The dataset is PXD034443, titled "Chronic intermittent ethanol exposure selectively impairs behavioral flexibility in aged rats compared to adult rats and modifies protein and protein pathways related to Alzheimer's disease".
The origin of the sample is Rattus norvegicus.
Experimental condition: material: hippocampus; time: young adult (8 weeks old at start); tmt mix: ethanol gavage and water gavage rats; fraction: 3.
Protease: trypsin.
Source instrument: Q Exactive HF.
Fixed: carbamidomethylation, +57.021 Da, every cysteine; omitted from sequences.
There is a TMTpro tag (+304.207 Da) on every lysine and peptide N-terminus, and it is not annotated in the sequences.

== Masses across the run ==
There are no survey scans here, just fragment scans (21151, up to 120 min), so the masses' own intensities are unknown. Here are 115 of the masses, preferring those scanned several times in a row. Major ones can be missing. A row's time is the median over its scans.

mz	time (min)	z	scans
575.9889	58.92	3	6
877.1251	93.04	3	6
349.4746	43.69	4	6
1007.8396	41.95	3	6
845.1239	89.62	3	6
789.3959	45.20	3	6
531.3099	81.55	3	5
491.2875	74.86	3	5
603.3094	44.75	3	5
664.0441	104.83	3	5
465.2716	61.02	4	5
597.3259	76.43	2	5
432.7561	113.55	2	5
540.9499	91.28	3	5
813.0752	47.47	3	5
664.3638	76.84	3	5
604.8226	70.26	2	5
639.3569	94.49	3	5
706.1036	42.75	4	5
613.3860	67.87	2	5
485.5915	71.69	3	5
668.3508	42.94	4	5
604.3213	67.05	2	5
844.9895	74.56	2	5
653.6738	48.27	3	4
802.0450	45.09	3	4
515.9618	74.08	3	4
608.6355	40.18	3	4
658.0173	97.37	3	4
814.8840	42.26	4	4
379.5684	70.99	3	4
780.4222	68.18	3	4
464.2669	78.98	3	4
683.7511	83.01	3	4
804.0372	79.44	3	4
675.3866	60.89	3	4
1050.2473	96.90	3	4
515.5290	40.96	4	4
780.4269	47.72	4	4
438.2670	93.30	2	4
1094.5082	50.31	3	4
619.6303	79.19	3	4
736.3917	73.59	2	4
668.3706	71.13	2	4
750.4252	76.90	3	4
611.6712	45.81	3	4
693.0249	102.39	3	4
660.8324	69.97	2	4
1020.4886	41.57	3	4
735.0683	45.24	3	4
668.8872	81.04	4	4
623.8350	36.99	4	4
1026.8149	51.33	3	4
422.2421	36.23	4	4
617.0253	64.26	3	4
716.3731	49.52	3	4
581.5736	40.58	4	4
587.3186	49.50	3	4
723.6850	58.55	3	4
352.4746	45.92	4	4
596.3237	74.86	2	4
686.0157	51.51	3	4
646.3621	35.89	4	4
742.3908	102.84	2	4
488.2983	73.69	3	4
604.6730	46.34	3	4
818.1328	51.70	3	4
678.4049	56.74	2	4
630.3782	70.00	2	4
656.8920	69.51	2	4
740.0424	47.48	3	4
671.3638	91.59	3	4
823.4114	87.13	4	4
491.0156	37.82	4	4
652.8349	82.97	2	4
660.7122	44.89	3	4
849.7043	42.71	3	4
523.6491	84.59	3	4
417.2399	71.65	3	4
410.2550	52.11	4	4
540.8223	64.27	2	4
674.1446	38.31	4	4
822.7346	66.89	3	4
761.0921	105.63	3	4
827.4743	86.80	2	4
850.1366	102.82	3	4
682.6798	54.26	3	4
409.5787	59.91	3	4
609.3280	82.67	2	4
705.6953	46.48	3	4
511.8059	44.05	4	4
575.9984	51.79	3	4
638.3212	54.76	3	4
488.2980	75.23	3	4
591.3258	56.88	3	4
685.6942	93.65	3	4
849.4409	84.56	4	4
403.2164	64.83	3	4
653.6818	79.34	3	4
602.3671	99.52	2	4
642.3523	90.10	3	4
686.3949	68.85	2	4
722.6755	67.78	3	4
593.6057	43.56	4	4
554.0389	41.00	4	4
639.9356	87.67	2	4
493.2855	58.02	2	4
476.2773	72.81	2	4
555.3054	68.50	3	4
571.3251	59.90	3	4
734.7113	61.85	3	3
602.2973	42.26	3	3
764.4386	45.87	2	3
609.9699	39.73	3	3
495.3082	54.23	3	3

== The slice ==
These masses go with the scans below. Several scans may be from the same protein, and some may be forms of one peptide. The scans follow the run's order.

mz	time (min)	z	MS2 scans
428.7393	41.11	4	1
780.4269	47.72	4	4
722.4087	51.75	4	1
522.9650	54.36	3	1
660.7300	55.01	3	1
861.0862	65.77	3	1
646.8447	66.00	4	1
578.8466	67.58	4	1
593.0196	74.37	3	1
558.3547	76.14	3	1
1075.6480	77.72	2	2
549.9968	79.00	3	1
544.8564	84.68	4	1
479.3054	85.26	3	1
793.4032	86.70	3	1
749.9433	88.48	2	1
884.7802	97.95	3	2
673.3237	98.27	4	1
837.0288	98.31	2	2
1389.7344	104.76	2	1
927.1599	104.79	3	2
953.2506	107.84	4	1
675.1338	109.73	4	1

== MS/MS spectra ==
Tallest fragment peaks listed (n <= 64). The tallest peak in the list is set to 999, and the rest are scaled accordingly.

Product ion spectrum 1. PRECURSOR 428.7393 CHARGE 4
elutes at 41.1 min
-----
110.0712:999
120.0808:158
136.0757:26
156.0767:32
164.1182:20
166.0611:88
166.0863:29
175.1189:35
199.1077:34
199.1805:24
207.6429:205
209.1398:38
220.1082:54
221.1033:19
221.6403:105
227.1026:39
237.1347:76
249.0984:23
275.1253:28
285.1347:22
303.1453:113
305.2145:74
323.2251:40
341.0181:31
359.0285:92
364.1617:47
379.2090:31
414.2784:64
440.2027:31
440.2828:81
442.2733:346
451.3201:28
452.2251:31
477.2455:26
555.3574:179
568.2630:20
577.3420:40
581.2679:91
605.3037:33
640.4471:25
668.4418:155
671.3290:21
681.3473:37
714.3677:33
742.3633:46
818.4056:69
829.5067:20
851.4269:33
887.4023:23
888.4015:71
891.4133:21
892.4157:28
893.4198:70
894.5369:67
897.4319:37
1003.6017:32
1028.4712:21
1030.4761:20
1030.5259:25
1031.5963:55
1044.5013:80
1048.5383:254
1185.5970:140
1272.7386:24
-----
Fragment ions:
  166.0863 y1 +F
  303.1453 y2 +H
  440.2027 y3 +H
  568.2630 y4 +Q
  681.3473 y5 +I
  818.4056 y6 +H
  1044.5013 y8 +PE
  442.2733 b1 +H
  221.6403 b1^2
  555.3574 b2 +L
  668.4418 b3 +L
  894.5369 b5 +PE
  1031.5963 b6 +H
  1272.7386 b8 +IQ
  285.1347 y2-H2O
  414.2784 a1
  640.4471 a3
  1003.6017 a6
  199.1077 internal PE-CO
  227.1026 internal PE
  275.1253 internal HH
  364.1617 internal PEH
  379.2090 internal HIQ
  477.2455 internal LPEH
  605.3037 internal PEHIQ
  742.3633 internal PEHIQH
  110.0712 immonium H
  120.0808 immonium F
  305.2145 whole tag
Possible sequences:
- HLLPEHIQHHF - 99%
Source protein: Mitochondrial intermediate peptidase (Mipep, Q01992)

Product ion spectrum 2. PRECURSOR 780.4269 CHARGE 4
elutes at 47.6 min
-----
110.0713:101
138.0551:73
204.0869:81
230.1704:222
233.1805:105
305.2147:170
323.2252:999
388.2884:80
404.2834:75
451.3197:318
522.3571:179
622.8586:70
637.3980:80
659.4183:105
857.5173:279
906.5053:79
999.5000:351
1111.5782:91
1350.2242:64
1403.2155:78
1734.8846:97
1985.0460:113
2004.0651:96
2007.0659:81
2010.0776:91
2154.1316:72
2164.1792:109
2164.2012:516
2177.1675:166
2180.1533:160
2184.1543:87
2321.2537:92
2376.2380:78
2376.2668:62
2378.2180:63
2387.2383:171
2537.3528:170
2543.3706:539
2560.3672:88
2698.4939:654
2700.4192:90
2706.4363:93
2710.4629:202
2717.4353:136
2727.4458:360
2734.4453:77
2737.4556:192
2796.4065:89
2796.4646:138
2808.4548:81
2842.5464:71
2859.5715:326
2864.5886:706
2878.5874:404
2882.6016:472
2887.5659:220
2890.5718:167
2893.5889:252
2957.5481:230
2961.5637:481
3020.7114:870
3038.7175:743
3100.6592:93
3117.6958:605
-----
Fragment ions: no ion series assigned
Possible sequences: none found

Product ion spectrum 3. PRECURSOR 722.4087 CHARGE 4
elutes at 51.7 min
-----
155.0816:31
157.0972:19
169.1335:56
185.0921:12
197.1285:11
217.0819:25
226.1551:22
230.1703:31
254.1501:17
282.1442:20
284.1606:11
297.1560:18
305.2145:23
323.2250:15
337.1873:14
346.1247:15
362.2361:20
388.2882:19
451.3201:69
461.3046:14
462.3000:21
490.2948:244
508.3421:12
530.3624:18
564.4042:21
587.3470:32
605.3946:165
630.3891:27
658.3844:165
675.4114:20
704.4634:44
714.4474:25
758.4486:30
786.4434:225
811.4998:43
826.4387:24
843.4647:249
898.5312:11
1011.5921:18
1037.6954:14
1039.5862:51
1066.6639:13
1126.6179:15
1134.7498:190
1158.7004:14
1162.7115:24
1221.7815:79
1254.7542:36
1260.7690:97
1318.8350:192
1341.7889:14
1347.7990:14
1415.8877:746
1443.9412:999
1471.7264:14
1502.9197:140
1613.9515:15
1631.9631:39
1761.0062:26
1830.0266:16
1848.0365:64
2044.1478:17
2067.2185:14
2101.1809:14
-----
Fragment ions:
  451.3201 y1 +K
  508.3421 y2 +G
  605.3946 y3 +P
  1037.6954 y4 +K
  1134.7498 y5 +P
  1221.7815 y6 +S
  1318.8350 y7 +P
  1415.8877 y8 +P
  1502.9197 y9 +S
  1631.9631 y10 +E
  1761.0062 y11 +E
  1848.0365 y12 +S
  2044.1478 y14 +PV
  2101.1809 y15 +G
  362.2361 b1 +G
  490.2948 b2 +Q
  587.3470 b3 +P
  658.3844 b4 +A
  786.4434 b5 +Q
  843.4647 b6 +G
  1039.5862 b8 +PV
  1126.6179 b9 +S
  1471.7264 b12 +EES
  1613.9515 y10-H2O
  1830.0266 y12-H2O
  826.4387 b6-NH3
  462.3000 a2
  630.3891 a4
  758.4486 a5
  1011.5921 a8
  155.0816 internal GP
  157.0972 internal SP-CO
  169.1335 internal PV-CO
  185.0921 internal SP
  197.1285 internal PV
  217.0819 internal SE
  254.1501 internal GPV
  282.1442 internal SPP
  284.1606 internal PVS
  297.1560 internal QPA
  346.1247 internal SEE
  530.3624 internal PK
  714.4474 internal PSPK
  811.4998 internal PPSPK
  305.2145 whole tag
Possible sequences:
- GQPAQGPVSEESPPSPKPGK - 99%
Source protein: WASH complex subunit 2 (Washc2, Q80X08)

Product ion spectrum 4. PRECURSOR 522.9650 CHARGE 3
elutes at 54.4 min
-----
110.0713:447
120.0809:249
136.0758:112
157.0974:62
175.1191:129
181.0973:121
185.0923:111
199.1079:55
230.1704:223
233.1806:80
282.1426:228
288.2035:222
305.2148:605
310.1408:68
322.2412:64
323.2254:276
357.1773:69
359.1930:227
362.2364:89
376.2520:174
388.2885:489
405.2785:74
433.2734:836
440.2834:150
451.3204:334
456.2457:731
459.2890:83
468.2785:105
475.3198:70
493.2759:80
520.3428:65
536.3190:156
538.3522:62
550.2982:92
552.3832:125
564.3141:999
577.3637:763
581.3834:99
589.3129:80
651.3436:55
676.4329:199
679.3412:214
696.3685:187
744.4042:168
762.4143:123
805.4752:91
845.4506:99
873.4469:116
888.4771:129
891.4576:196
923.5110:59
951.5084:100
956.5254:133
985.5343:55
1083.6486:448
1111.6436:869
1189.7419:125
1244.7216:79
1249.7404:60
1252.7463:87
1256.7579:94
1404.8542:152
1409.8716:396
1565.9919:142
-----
Fragment ions:
  359.1930 y4
  456.2457 y5 +P
  362.2364 b1 +G
  493.2759 b2 +M
  550.2982 b3 +G
  679.3412 b4 +E
  1111.6436 b5 +K
  157.0974 y2-H2O
  651.3436 a4
  1083.6486 a5
  305.2148 whole tag
Possible sequences:
- GMGEKPPSGV - 99%
Source protein: Calcium/calmodulin-dependent protein kinase II inhibitor 2 (Camk2n2, Q9Z2N6)

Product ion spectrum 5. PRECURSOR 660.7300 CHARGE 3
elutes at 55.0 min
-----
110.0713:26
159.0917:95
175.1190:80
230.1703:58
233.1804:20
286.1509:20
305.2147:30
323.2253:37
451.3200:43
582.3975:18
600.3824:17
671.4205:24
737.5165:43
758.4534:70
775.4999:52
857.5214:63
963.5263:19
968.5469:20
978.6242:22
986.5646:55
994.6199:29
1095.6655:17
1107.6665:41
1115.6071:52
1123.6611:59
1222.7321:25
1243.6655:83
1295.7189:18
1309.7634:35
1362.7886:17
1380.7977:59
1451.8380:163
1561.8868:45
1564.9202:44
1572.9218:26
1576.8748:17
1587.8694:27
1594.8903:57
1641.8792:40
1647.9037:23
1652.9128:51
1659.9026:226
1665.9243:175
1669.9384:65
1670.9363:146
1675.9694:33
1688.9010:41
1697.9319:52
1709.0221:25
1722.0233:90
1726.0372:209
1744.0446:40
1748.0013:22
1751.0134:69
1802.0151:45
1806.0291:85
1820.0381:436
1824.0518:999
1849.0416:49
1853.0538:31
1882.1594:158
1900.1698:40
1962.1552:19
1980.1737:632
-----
Fragment ions:
  175.1190 y1 +R
  600.3824 y5
  671.4205 y6 +A
  758.4534 y7 +S
  857.5214 y8 +V
  986.5646 y9 +E
  1115.6071 y10 +E
  1243.6655 y11 +Q
  737.5165 b1 +K
  994.6199 b3 +QE
  1123.6611 b4 +E
  1222.7321 b5 +V
  1309.7634 b6 +S
  1380.7977 b7 +A
  1451.8380 b8 +A
  1564.9202 b9 +I
  286.1509 y2-NH3
  968.5469 y9-H2O
  1362.7886 b7-H2O
  1095.6655 a4
  1980.1737 precursor
  305.2147 whole tag
Possible sequences:
- KQEEVSAAIIQR - 99%
Source protein: Sodium channel protein type 3 subunit alpha (Scn3a, P08104)

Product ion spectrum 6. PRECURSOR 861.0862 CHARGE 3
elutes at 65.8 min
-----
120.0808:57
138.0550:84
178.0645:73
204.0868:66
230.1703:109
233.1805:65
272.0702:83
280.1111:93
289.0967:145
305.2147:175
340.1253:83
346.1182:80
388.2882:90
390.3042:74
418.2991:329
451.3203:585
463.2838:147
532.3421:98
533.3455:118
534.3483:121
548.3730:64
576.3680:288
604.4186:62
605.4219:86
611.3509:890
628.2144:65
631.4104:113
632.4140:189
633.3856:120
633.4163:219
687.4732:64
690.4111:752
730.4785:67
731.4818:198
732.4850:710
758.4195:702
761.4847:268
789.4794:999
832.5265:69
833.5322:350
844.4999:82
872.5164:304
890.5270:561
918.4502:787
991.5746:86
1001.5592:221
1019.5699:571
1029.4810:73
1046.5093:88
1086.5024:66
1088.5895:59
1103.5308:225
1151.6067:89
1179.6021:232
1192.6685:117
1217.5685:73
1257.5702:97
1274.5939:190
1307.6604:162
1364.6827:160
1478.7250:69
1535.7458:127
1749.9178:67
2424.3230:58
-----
Fragment ions:
  451.3203 y1 +K
  611.3509 y2 +C
  758.4195 y3 +F
  918.4502 y4 +C
  1046.5093 y5 +Q
  1103.5308 y6 +G
  1217.5685 y7 +N
  1274.5939 y8 +G
  463.2838 b2 +GT
  576.3680 b3 +L
  633.3856 b4 +G
  690.4111 b5 +G
  789.4794 b6 +V
  890.5270 b7 +T
  1019.5699 b8 +E
  1179.6021 b9 +C
  1307.6604 b10 +Q
  1364.6827 b11 +G
  1478.7250 b12 +N
  1535.7458 b13 +G
  1029.4810 y5-NH3
  1086.5024 y6-NH3
  1257.5702 y8-NH3
  872.5164 b7-H2O
  1001.5592 b8-H2O
  548.3730 a3
  761.4847 a6
  991.5746 a8
  1151.6067 a9
  289.0967 internal CQ
  346.1182 internal CQG
  120.0808 immonium F
  305.2147 whole tag
Possible sequences:
- GTLGGVTECQGNGQCFCK - 99%
Source protein: Laminin subunit alpha-5 (Lama5, F1MAN8)

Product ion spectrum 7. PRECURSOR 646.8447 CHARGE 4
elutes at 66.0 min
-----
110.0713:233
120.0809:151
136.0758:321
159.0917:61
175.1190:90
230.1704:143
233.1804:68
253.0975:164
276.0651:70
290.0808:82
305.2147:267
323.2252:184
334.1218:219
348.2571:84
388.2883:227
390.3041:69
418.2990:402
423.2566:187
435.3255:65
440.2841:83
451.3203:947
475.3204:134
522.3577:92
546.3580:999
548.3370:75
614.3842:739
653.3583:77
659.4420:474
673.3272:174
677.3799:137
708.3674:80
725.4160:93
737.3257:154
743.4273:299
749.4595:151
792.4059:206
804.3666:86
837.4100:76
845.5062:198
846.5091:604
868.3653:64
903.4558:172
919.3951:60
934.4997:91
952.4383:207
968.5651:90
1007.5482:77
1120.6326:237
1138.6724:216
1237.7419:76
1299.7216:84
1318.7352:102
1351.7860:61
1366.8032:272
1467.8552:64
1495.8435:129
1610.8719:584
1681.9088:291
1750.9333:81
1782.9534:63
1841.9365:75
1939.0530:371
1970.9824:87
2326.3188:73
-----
Fragment ions:
  451.3203 y1 +K
  614.3842 y2 +Y
  743.4273 y3 +E
  903.4558 y4 +C
  418.2990 b1 +I
  546.3580 b2 +Q
  659.4420 b3 +I
  934.4997 b5 +CD
  1366.8032 b6 +K
  1495.8435 b7 +E
  1610.8719 b8 +D
  1681.9088 b9 +A
  1841.9365 b10 +C
  1970.9824 b11 +E
  725.4160 y3-H2O
  390.3041 a1
  1467.8552 a7
  276.0651 internal CD
  290.0808 internal CE
  548.3370 internal DK
  677.3799 internal DKE
  708.3674 internal CDK
  792.4059 internal DKED
  837.4100 internal CDKE
  136.0758 immonium Y
  305.2147 whole tag
Possible sequences:
- IQICDKEDACEYK - 99%
Source protein: SOS Ras/Rho guanine nucleotide exchange factor 2 (Sos2, A0ABK0M1M3)

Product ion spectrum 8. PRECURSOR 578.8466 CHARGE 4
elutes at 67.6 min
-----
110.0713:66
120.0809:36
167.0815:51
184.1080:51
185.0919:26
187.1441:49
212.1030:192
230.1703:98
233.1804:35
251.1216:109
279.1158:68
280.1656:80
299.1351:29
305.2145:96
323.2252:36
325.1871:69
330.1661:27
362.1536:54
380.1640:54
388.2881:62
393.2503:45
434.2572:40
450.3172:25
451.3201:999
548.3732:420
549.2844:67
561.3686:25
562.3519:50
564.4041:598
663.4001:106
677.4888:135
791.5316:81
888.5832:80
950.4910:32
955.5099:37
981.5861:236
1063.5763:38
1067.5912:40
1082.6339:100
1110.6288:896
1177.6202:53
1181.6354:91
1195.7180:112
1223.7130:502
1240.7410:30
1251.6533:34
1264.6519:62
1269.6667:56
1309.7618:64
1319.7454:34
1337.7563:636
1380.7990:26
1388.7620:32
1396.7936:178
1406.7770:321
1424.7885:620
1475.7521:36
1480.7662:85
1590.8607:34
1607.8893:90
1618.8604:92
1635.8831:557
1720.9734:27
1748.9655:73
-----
Fragment ions:
  451.3201 y1 +K
  564.4041 y2 +L
  677.4888 y3 +L
  791.5316 y4 +N
  888.5832 y5 +P
  434.2572 b1 +E
  549.2844 b2 +D
  981.5861 b3 +K
  1110.6288 b4 +E
  1223.7130 b5 +I
  1337.7563 b6 +N
  1424.7885 b7 +S
  1635.8831 b9 +PN
  1748.9655 b10 +L
  1319.7454 b6-H2O
  1406.7770 b7-H2O
  1618.8604 b9-NH3
  1082.6339 a4
  1195.7180 a5
  1309.7618 a6
  1396.7936 a7
  1607.8893 a9
  1720.9734 a10
  167.0815 internal SP-H2O
  184.1080 internal PN-CO
  185.0919 internal SP
  212.1030 internal PN
  299.1351 internal NSP
  325.1871 internal PNL
  562.3519 internal KE
  305.2145 whole tag
Possible sequences:
- EDKEINSPNLLK - 99%
Source protein: SOS Ras/Rho guanine nucleotide exchange factor 2 (Sos2, A0ABK0M1M3)

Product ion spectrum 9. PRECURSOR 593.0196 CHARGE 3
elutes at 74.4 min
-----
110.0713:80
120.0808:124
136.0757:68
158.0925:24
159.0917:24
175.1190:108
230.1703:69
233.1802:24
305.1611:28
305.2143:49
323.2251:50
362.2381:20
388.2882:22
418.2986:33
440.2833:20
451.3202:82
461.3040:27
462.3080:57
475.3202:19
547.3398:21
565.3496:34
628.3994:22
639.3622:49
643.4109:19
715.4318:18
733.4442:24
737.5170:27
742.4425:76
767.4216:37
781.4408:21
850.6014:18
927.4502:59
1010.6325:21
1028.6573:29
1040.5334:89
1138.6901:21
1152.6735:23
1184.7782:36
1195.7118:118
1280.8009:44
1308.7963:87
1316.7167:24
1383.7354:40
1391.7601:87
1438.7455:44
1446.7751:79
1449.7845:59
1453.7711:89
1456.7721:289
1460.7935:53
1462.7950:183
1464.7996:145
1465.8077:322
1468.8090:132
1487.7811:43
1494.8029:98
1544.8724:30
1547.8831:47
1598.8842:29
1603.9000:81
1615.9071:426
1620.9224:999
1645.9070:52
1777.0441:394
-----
Fragment ions:
  175.1190 y1 +R
  639.3622 y5
  767.4216 y6 +Q
  927.4502 y7 +C
  1040.5334 y8 +L
  737.5170 b1 +K
  850.6014 b2 +L
  1010.6325 b3 +C
  1138.6901 b4 +Q
  1195.7118 b5 +G
  1308.7963 b6 +L
  158.0925 y1-NH3
  305.1611 y2-NH3
  1280.8009 a6
  1777.0441 precursor
  120.0808 immonium F
  305.2143 whole tag
Possible sequences:
- KLCQGLFFR - 90%
Source protein: Hypoxia up-regulated protein 1 (Hyou1, Q63617)

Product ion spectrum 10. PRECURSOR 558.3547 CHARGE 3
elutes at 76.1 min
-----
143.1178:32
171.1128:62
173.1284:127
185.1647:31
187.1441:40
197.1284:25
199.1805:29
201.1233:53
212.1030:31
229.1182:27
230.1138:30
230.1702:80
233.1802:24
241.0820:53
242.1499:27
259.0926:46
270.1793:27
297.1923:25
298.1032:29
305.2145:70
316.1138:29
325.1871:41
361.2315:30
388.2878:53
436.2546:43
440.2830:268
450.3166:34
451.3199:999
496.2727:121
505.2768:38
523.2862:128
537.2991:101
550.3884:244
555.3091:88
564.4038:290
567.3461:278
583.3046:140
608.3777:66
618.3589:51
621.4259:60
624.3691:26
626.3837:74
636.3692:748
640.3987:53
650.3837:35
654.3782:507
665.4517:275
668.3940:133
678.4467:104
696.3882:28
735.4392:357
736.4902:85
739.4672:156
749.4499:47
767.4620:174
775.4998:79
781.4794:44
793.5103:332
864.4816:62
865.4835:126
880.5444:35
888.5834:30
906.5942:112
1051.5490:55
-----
Fragment ions:
  451.3199 y1 +K
  564.4038 y2 +L
  665.4517 y3 +T
  736.4902 y4 +A
  793.5103 y5 +G
  906.5942 y6 +L
  567.3461 b2 +VY
  654.3782 b3 +S
  767.4620 b4 +I
  880.5444 b5 +L
  775.4998 y5-H2O
  888.5834 y6-H2O
  636.3692 b3-H2O
  749.4499 b4-H2O
  626.3837 a3
  739.4672 a4
  143.1178 internal LG-CO
  171.1128 internal LG
  173.1284 internal SI-CO
  201.1233 internal SI
  212.1030 internal GAT-H2O
  230.1138 internal GAT
  242.1499 internal LGA
  305.2145 whole tag
Possible sequences:
- VYSILGATLK - 99%
Source protein: WD repeat-containing protein 1 (Wdr1, Q5RKI0)

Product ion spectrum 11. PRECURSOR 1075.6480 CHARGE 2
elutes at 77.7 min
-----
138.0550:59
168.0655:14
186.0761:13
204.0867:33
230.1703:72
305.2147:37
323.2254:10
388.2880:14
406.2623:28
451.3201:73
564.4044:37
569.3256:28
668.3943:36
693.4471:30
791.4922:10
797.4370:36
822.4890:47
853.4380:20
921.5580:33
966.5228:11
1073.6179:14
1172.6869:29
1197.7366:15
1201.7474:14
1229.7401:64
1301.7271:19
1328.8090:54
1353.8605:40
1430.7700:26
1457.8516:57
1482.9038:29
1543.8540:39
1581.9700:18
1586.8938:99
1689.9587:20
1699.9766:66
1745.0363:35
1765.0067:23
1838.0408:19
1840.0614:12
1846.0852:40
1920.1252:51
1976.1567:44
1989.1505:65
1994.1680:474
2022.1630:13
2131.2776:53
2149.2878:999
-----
Fragment ions:
  451.3201 y1 +K
  564.4044 y2 +L
  693.4471 y3 +E
  822.4890 y4 +E
  921.5580 y5 +V
  1353.8605 y6 +K
  1482.9038 y7 +E
  1581.9700 y8 +V
  791.4922 y8^2
  1745.0363 y9 +Y
  406.2623 b1 +T
  569.3256 b2 +Y
  668.3943 b3 +V
  797.4370 b4 +E
  1229.7401 b5 +K
  1328.8090 b6 +V
  1457.8516 b7 +E
  1586.8938 b8 +E
  1699.9766 b9 +L
  1201.7474 a5
  305.2147 whole tag
Possible sequences:
- TYVEKVEELK - 99%
Source protein: Acyl-CoA-binding protein (Dbi, P11030)

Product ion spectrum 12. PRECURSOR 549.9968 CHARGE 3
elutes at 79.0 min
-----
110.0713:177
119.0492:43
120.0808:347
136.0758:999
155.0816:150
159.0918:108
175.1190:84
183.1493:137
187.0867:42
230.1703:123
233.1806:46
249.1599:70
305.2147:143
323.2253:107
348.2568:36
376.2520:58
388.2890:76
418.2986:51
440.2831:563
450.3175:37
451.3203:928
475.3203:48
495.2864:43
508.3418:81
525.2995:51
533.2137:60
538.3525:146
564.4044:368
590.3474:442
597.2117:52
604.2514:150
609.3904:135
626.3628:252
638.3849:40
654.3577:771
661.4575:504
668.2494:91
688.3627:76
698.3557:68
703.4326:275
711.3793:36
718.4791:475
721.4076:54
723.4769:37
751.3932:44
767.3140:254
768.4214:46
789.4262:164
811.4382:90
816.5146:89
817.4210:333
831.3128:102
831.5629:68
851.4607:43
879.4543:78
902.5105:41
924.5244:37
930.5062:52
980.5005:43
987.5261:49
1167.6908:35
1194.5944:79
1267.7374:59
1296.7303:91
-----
Fragment ions:
  451.3203 y1 +K
  564.4044 y2 +L
  661.4575 y3 +P
  718.4791 y4 +G
  831.5629 y5 +L
  654.3577 b2 +YW
  817.4210 b3 +Y
  930.5062 b4 +L
  987.5261 b5 +G
  440.2831 a1
  626.3628 a2
  789.4262 a3
  902.5105 a4
  155.0816 internal GP
  136.0758 immonium Y
  159.0918 immonium W
  305.2147 whole tag
Possible sequences:
- YWYLGPLK - 99%
Source protein: Acylglycerol kinase, mitochondrial (Agk, D3Z9L0)

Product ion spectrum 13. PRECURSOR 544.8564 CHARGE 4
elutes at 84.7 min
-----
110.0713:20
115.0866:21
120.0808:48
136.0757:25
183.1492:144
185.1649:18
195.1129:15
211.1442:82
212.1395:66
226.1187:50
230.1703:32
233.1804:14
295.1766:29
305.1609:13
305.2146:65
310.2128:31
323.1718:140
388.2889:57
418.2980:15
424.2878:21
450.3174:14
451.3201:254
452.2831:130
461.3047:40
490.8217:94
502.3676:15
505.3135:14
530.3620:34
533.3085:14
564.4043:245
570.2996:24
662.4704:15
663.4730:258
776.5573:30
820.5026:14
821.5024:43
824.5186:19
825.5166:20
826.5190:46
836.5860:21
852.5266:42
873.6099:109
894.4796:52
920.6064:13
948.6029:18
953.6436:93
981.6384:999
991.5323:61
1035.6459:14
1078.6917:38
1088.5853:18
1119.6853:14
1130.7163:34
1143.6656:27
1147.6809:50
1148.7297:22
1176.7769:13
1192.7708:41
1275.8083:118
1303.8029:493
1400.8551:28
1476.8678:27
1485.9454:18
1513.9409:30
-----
Fragment ions:
  451.3201 y1 +K
  564.4043 y2 +L
  663.4730 y3 +V
  776.5573 y4 +I
  873.6099 y5 +P
  452.2831 b1 +F
  981.6384 b3 +PK
  1078.6917 b4 +P
  1303.8029 b6 +PQ
  1400.8551 b7 +P
  1513.9409 b8 +I
  424.2878 a1
  953.6436 a3
  1275.8083 a6
  1485.9454 a8
  183.1492 internal PI-CO
  195.1129 internal PP
  211.1442 internal PI
  226.1187 internal PQ
  310.2128 internal PIV
  323.1718 internal PPQ
  502.3676 internal PK-CO
  530.3620 internal PK
  533.3085 internal PPQPI
  852.5266 internal PKPPQ
  120.0808 immonium F
  305.2146 whole tag
Possible sequences:
- FPKPPQPIVLK - 99%
Source protein: Laminin subunit alpha-5 (Lama5, F1MAN8)

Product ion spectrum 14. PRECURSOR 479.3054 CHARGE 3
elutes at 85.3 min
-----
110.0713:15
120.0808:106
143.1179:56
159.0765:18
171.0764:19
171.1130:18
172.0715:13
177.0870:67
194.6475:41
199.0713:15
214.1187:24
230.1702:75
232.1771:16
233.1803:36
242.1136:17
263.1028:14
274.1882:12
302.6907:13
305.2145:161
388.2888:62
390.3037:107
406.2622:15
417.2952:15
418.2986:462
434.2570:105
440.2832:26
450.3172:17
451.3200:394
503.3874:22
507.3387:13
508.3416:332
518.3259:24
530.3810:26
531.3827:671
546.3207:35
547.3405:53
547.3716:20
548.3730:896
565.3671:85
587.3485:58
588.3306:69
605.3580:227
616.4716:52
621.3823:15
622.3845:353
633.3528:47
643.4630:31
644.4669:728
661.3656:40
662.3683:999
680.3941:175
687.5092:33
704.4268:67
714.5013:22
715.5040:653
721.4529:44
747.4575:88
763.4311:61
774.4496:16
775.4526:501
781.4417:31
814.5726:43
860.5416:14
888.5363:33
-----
Fragment ions:
  451.3200 y1 +K
  548.3730 y2 +P
  434.2570 b1 +E
  547.3405 b2 +I
  662.3683 b3 +D
  775.4526 b4 +L
  888.5363 b5 +I
  406.2622 a1
  747.4575 a4
  860.5416 a5
  305.2145 whole tag
Possible sequences:
- EIDLIPK - 95%
Source protein: WASH complex subunit 2 (Washc2, Q80X08)

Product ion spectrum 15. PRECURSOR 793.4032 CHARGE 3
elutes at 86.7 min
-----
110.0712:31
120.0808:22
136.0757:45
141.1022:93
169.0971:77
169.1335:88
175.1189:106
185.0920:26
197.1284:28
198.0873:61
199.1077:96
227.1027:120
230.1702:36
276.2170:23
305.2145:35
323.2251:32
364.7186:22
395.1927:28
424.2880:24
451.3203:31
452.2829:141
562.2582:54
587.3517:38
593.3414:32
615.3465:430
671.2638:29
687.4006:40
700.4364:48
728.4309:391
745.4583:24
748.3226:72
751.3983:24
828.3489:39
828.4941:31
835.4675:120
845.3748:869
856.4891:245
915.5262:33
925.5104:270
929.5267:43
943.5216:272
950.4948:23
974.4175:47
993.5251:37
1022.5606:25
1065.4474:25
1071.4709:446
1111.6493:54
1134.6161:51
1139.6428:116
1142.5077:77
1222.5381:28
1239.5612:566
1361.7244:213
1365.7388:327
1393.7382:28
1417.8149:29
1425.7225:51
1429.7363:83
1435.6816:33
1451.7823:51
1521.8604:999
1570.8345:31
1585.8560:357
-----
Fragment ions:
  175.1189 y1 +R
  562.2582 y5
  748.3226 y7 +GE
  845.3748 y8 +P
  974.4175 y9 +E
  1071.4709 y10 +P
  1142.5077 y11 +A
  1239.5612 y12 +P
  1435.6816 y14 +PV
  452.2829 b1 +F
  615.3465 b2 +Y
  728.4309 b3 +I
  856.4891 b4 +Q
  943.5216 b5 +S
  1139.6428 b7 +PV
  828.3489 y8-NH3
  1222.5381 y12-NH3
  925.5104 b5-H2O
  1022.5606 b6-H2O
  424.2880 a1
  587.3517 a2
  700.4364 a3
  828.4941 a4
  915.5262 a5
  1111.6493 a7
  141.1022 internal PA-CO
  169.0971 internal PA
  169.1335 internal PV-CO
  185.0920 internal SP
  197.1284 internal PV
  199.1077 internal PE-CO
  227.1027 internal PE
  395.1927 internal PAPE
  120.0808 immonium F
  136.0757 immonium Y
  305.2145 whole tag
Possible sequences:
- FYIQSPVPAPEPGENTGDR - 99%
Source protein: Laminin subunit alpha-5 (Lama5, F1MAN8)

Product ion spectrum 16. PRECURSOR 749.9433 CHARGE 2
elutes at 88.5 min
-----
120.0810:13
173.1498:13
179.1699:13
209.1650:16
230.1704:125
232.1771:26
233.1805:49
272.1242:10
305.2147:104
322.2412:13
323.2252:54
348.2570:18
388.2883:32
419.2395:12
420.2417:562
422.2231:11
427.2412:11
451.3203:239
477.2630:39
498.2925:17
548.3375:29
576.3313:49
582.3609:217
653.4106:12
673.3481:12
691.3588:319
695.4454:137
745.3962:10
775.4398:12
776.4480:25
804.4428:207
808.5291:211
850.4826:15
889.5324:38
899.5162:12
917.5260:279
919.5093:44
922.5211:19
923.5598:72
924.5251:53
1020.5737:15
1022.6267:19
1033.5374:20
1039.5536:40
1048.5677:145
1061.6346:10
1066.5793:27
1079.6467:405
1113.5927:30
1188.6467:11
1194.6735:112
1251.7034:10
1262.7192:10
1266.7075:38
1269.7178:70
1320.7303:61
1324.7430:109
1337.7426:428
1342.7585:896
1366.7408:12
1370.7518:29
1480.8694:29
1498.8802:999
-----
Fragment ions:
  451.3203 y1 +K
  582.3609 y2 +M
  695.4454 y3 +L
  808.5291 y4 +L
  923.5598 y5 +D
  1022.6267 y6 +V
  1079.6467 y7 +G
  420.2417 b1 +N(+0.98)
  477.2630 b2 +G
  576.3313 b3 +V
  691.3588 b4 +D
  804.4428 b5 +L
  917.5260 b6 +L
  1048.5677 b7 +M
  1061.6346 y7-H2O
  673.3481 b4-H2O
  899.5162 b6-H2O
  548.3375 a3
  776.4480 a5
  889.5324 a6
  1020.5737 a7
  1498.8802 precursor
  272.1242 internal GVD
  305.2147 whole tag
Possible sequences:
- N(+0.98)GVDLLMK - 99%
Source protein: Actin-related protein 2/3 complex subunit 5 (Arpc5, Q4KLF8)

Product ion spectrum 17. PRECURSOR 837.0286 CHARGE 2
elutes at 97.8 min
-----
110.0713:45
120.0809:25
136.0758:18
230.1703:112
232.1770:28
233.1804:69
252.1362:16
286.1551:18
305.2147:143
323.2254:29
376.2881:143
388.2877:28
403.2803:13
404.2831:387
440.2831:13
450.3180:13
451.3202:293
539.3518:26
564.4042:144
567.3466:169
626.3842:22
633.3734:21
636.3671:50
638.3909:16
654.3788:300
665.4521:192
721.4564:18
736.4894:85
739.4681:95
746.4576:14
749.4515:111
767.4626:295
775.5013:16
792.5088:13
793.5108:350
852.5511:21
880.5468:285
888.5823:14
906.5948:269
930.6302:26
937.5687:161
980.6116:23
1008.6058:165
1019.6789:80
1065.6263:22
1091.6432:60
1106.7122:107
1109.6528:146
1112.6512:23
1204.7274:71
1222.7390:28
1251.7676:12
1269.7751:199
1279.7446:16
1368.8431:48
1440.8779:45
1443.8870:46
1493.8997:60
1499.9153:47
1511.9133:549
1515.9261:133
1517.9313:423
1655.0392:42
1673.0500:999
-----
The same neutral mass as scan 10, at another charge, but 22 min later. Shared peaks include that scan's b4, b5, y1, y2, y3, y4, y5 and y6.
Fragment ions:
  451.3202 y1 +K
  564.4042 y2 +L
  665.4521 y3 +T
  736.4894 y4 +A
  793.5108 y5 +G
  906.5948 y6 +L
  1019.6789 y7 +I
  1106.7122 y8 +S
  1269.7751 y9 +Y
  404.2831 b1 +V
  567.3466 b2 +Y
  654.3788 b3 +S
  767.4626 b4 +I
  880.5468 b5 +L
  937.5687 b6 +G
  1008.6058 b7 +A
  1109.6528 b8 +T
  1222.7390 b9 +L
  775.5013 y5-H2O
  888.5823 y6-H2O
  1251.7676 y9-H2O
  636.3671 b3-H2O
  749.4515 b4-H2O
  1091.6432 b8-H2O
  1204.7274 b9-H2O
  376.2881 a1
  539.3518 a2
  626.3842 a3
  739.4681 a4
  852.5511 a5
  980.6116 a7
  1673.0500 precursor
  136.0758 immonium Y
  305.2147 whole tag
Possible sequences:
- VYSILGATLK - 99%
Source protein: WD repeat-containing protein 1 (Wdr1, Q5RKI0)

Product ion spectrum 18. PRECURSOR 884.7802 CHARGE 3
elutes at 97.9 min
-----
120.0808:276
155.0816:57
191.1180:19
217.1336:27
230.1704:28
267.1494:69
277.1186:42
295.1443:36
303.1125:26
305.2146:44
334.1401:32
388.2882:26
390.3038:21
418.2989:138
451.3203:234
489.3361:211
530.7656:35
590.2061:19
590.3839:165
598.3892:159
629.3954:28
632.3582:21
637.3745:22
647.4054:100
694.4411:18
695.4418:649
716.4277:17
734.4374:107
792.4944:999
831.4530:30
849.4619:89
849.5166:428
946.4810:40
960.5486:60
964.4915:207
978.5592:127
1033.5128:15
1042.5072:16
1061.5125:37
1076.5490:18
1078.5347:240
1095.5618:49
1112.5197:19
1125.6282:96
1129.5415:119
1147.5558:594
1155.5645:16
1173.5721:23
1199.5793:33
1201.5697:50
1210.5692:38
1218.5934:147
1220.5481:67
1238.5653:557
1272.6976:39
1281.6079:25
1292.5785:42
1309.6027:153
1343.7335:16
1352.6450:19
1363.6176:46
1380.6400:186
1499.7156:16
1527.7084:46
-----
Fragment ions:
  451.3203 y1 +K
  598.3892 y2 +F
  695.4418 y3 +P
  792.4944 y4 +P
  849.5166 y5 +G
  978.5592 y6 +E
  1125.6282 y7 +F
  1272.6976 y8 +F
  1343.7335 y9 +A
  418.2989 b1 +L
  489.3361 b2 +A
  590.3839 b3 +T
  647.4054 b4 +G
  734.4374 b5 +S
  849.4619 b6 +D
  964.4915 b7 +D
  1078.5347 b8 +N
  1238.5653 b9 +C
  1309.6027 b10 +A
  1380.6400 b11 +A
  1527.7084 b12 +F
  960.5486 y6-H2O
  629.3954 b4-H2O
  716.4277 b5-H2O
  831.4530 b6-H2O
  946.4810 b7-H2O
  1061.5125 b8-NH3
  1220.5481 b9-H2O
  1292.5785 b10-NH3
  1363.6176 b11-NH3
  390.3038 a1
  1210.5692 a9
  1281.6079 a10
  1352.6450 a11
  1499.7156 a12
  155.0816 internal GP
  267.1494 internal FF-CO
  277.1186 internal FE
  295.1443 internal FF
  303.1125 internal CAA
  334.1401 internal FEG
  120.0808 immonium F
  305.2146 whole tag
Possible sequences:
- LATGSDDNCAAFFEGPPFK - 99%
Source protein: WD repeat-containing protein 1 (Wdr1, Q5RKI0)

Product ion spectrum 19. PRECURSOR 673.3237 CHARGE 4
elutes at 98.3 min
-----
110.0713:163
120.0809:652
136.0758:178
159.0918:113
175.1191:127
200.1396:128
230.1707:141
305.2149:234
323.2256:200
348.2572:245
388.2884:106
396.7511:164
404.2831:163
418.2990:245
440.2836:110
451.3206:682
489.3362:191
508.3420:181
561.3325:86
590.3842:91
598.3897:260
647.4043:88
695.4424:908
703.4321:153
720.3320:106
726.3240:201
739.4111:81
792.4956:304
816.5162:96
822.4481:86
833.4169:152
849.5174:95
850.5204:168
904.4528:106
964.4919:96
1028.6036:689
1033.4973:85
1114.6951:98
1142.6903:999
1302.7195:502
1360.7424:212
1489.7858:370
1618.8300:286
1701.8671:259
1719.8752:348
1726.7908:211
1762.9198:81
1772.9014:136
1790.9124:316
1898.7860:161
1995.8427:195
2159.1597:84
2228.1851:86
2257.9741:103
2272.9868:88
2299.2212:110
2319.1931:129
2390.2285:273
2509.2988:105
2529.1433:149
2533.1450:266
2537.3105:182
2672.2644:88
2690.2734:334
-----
Against scan 18, this peptide measures about 37.95 Da heavier. Recurring here: scan 18's b3, b4, b7, y1, y2, y3, y4 and y5.
Fragment ions:
  451.3206 y1 +K
  598.3897 y2 +F
  695.4424 y3 +P
  792.4956 y4 +P
  396.7511 y4^2
  849.5174 y5 +G
  1726.7908 y12
  2272.9868 y18
  418.2990 b1 +L
  489.3362 b2 +A
  590.3842 b3 +T
  647.4043 b4 +G
  964.4919 b7 +SDD
  1898.7860 b15
  1995.8427 b16 +P
  2690.2734 precursor
  120.0809 immonium F
  305.2149 whole tag
Possible sequences:
- LATGSDDNCAAFFEGPPFK and a calcium ion in place of two protons (+37.947 Da), position not fixed by the fragments - 90%
Source protein: WD repeat-containing protein 1 (Wdr1, Q5RKI0)

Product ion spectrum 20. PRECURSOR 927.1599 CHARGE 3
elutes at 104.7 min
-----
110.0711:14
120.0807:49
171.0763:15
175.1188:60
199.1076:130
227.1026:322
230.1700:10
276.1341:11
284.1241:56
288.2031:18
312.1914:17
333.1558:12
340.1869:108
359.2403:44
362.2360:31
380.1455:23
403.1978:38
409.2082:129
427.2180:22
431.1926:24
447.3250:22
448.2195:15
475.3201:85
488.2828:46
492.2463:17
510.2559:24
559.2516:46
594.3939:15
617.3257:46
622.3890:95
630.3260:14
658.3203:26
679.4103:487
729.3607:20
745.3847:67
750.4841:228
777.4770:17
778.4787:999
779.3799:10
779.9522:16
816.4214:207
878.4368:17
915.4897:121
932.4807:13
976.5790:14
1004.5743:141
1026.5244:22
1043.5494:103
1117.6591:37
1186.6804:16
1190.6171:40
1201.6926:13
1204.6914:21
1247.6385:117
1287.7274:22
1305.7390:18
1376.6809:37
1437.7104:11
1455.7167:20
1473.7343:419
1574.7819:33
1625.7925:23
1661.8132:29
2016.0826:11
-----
Fragment ions:
  175.1188 y1 +R
  288.2031 y2 +L
  359.2403 y3 +A
  488.2828 y4 +E
  617.3257 y5 +E
  745.3847 y6 +Q
  816.4214 y7 +A
  915.4897 y8 +V
  1043.5494 y9 +Q
  1190.6171 y10 +F
  1247.6385 y11 +G
  1376.6809 y12 +E
  1473.7343 y13 +P
  1574.7819 y14 +T
  1661.8132 y15 +S
  362.2360 b1 +G
  475.3201 b2 +L
  622.3890 b3 +F
  679.4103 b4 +G
  778.4787 b5 +V
  1004.5743 b7 +PE
  1117.6591 b8 +L
  1204.6914 b9 +S
  1305.7390 b10 +T
  1026.5244 y9-NH3
  1455.7167 y13-H2O
  779.3799 y14-NH3^2
  1186.6804 b9-H2O
  1287.7274 b10-H2O
  2016.0826 b17-H2O
  447.3250 a2
  594.3939 a3
  750.4841 a5
  976.5790 a7
  199.1076 internal TP
  227.1026 internal PE
  276.1341 internal FQ
  284.1241 internal PEG
  333.1558 internal GFQ
  340.1869 internal PEL
  427.2180 internal PELS
  431.1926 internal PEGF
  559.2516 internal PEGFQ
  658.3203 internal PEGFQV
  120.0807 immonium F
Possible sequences:
- GLFGVPELSTPEGFQVAQEEALR selected as M+1 - 99%
Source protein: Mitochondrial intermediate peptidase (Mipep, Q01992)

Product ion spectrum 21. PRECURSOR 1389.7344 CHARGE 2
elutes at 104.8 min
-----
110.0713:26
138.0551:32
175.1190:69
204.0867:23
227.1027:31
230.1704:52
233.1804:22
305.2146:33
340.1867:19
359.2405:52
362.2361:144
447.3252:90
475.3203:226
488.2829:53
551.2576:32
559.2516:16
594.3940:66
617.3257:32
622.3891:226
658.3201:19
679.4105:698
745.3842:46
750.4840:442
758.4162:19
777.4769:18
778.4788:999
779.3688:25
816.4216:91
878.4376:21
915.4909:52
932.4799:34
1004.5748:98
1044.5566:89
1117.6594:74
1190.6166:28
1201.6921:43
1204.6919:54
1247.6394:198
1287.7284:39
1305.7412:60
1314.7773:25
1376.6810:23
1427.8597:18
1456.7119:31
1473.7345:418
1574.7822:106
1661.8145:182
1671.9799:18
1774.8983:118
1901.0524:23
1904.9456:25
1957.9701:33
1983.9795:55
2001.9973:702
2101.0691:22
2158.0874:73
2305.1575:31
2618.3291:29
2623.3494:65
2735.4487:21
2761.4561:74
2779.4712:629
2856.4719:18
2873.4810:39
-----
Fragment ions:
  175.1190 y1 +R
  359.2405 y3 +AL
  488.2829 y4 +E
  617.3257 y5 +E
  745.3842 y6 +Q
  816.4216 y7 +A
  915.4909 y8 +V
  1190.6166 y10 +FQ
  1247.6394 y11 +G
  1376.6810 y12 +E
  1473.7345 y13 +P
  1574.7822 y14 +T
  1661.8145 y15 +S
  1774.8983 y16 +L
  362.2361 b1 +G
  475.3203 b2 +L
  622.3891 b3 +F
  679.4105 b4 +G
  778.4788 b5 +V
  1004.5748 b7 +PE
  1117.6594 b8 +L
  1204.6919 b9 +S
  1305.7412 b10 +T
  1456.7119 y13-NH3
  1983.9795 y18-NH3
  1287.7284 b10-H2O
  447.3252 a2
  594.3940 a3
  750.4840 a5
  227.1027 internal PE
  340.1867 internal PEL
  559.2516 internal PEGFQ
  658.3201 internal PEGFQV
  305.2146 whole tag
Possible sequences:
- GLFGVPELSTPEGFQVAQEEALR - 99%
Source protein: Mitochondrial intermediate peptidase (Mipep, Q01992)

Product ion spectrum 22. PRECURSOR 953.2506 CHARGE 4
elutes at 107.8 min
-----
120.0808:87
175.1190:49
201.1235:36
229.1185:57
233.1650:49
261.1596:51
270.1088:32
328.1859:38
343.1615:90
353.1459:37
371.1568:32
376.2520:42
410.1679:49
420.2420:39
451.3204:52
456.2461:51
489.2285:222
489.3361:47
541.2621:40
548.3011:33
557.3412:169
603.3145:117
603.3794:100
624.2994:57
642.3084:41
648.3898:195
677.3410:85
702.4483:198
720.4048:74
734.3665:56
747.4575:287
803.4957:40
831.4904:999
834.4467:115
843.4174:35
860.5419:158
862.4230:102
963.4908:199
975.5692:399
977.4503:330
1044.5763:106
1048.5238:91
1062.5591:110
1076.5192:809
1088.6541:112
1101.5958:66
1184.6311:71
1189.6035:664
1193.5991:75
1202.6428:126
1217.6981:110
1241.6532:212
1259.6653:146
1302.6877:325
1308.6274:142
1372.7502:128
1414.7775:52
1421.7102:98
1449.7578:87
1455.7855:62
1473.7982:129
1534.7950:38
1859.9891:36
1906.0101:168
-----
Fragment ions:
  175.1190 y1 +R
  557.3412 y5
  720.4048 y6 +Y
  834.4467 y7 +N
  963.4908 y8 +E
  1062.5591 y9 +V
  1193.5991 y10 +M
  1308.6274 y11 +D
  1421.7102 y12 +L
  1534.7950 y13 +L
  1189.6035 y21^2
  648.3898 b3 +TLE
  747.4575 b4 +V
  860.5419 b5 +L
  975.5692 b6 +D
  1088.6541 b7 +L
  1217.6981 b8 +E
  1414.7775 b11-H2O
  328.1859 internal VLD
  343.1615 internal VEN
Possible sequences:
- TLEVLDLEGTGLTNQSAQTLLDMVENYPTALR - 99%
Source protein: Leucine-rich repeat-containing protein 73 (Lrrc73, Q587K4)

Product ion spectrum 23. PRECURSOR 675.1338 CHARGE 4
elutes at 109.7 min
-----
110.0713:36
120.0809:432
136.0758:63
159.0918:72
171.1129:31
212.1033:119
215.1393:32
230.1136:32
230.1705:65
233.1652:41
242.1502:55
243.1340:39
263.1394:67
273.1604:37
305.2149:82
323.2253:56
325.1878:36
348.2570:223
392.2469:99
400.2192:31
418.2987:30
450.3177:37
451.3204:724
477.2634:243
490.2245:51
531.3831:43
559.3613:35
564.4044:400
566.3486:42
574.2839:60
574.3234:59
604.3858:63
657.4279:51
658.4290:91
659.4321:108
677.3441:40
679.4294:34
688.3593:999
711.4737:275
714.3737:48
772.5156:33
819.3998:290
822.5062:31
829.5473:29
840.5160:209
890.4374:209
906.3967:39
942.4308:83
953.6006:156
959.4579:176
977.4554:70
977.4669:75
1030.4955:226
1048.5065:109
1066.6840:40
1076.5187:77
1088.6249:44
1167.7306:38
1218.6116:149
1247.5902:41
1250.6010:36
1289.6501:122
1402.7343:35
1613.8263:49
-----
Fragment ions:
  451.3204 y1 +K
  564.4044 y2 +L
  711.4737 y3 +F
  840.5160 y4 +E
  953.6006 y5 +L
  1066.6840 y6 +L
  1167.7306 y7 +T
  477.2634 b2 +GD
  688.3593 b4 +PN
  819.3998 b5 +M
  890.4374 b6 +A
  977.4669 b7 +S
  1048.5065 b8 +A
  1218.6116 b10 +VA
  1289.6501 b11 +A
  1402.7343 b12 +I
  822.5062 y4-H2O
  959.4579 b7-H2O
  1030.4955 b8-H2O
  1613.8263 b14-H2O
  171.1129 internal AV
  212.1033 internal PN
  215.1393 internal TL
  230.1136 internal QT
  242.1502 internal IQ
  243.1340 internal LE
  120.0809 immonium F
  305.2149 whole tag
Possible sequences:
- GDPNMASAVAAIQTLLEFLK - 99%
Source protein: Translation initiation factor eIF2B subunit alpha (Eif2b1, Q64270)

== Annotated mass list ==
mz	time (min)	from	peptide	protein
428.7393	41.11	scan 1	HLLPEHIQHHF	Mipep
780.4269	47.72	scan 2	unassigned	-
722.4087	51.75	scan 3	GQPAQGPVSEESPPSPKPGK	Washc2
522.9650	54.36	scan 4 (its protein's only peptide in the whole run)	GMGEKPPSGV	Camk2n2 (rests on one peptide)
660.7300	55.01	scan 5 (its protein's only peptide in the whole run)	KQEEVSAAIIQR	Scn3a (rests on one peptide)
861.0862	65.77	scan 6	GTLGGVTECQGNGQCFCK	Lama5
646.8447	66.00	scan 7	IQICDKEDACEYK	Sos2
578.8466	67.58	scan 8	EDKEINSPNLLK	Sos2
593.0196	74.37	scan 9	KLCQGLFFR	Hyou1
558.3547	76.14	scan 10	VYSILGATLK	Wdr1
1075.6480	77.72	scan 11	TYVEKVEELK	Dbi
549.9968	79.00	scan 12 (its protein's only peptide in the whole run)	YWYLGPLK	Agk (rests on one peptide)
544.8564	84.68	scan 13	FPKPPQPIVLK	Lama5
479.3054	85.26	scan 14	EIDLIPK	Washc2
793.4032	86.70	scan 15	FYIQSPVPAPEPGENTGDR	Lama5
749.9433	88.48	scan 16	N(+0.98)GVDLLMK	Arpc5
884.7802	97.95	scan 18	LATGSDDNCAAFFEGPPFK	Wdr1
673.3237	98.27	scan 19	LATGSDDNCAAFFEGPPFK with a calcium ion in place of two protons (+37.947 Da); the site is not settled	Wdr1
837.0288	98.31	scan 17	VYSILGATLK	Wdr1
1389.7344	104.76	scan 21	GLFGVPELSTPEGFQVAQEEALR	Mipep
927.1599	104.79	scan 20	GLFGVPELSTPEGFQVAQEEALR selected as M+1	Mipep
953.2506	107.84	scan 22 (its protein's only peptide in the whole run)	TLEVLDLEGTGLTNQSAQTLLDMVENYPTALR	Lrrc73 (rests on one peptide)
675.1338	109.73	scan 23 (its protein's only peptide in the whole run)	GDPNMASAVAAIQTLLEFLK	Eif2b1 (rests on one peptide)

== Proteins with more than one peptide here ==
- Scans 1, 20 and 21: 2 peptides of Mitochondrial intermediate peptidase (Mipep, Q01992). These scans cover residues 62-84 and 230-240 of its 710 residues.
- Scans 3 and 14: 2 peptides of WASH complex subunit 2 (Washc2, Q80X08). These scans cover residues 125-131 and 373-392 of its 1328 residues.
- Scans 6, 13 and 15: 3 peptides of Laminin subunit alpha-5 (Lama5, F1MAN8). These scans cover residues 787-804, 1229-1239 and 2762-2780 of its 3713 residues.
- Scans 7 and 8: 2 peptides of SOS Ras/Rho guanine nucleotide exchange factor 2 (Sos2, A0ABK0M1M3). These scans cover residues 600-612 and 913-924 of its 1435 residues.
- Scans 10, 17, 18 and 19: 2 peptides of WD repeat-containing protein 1 (Wdr1, Q5RKI0). These scans cover residues 162-180 and 471-480 of its 606 residues.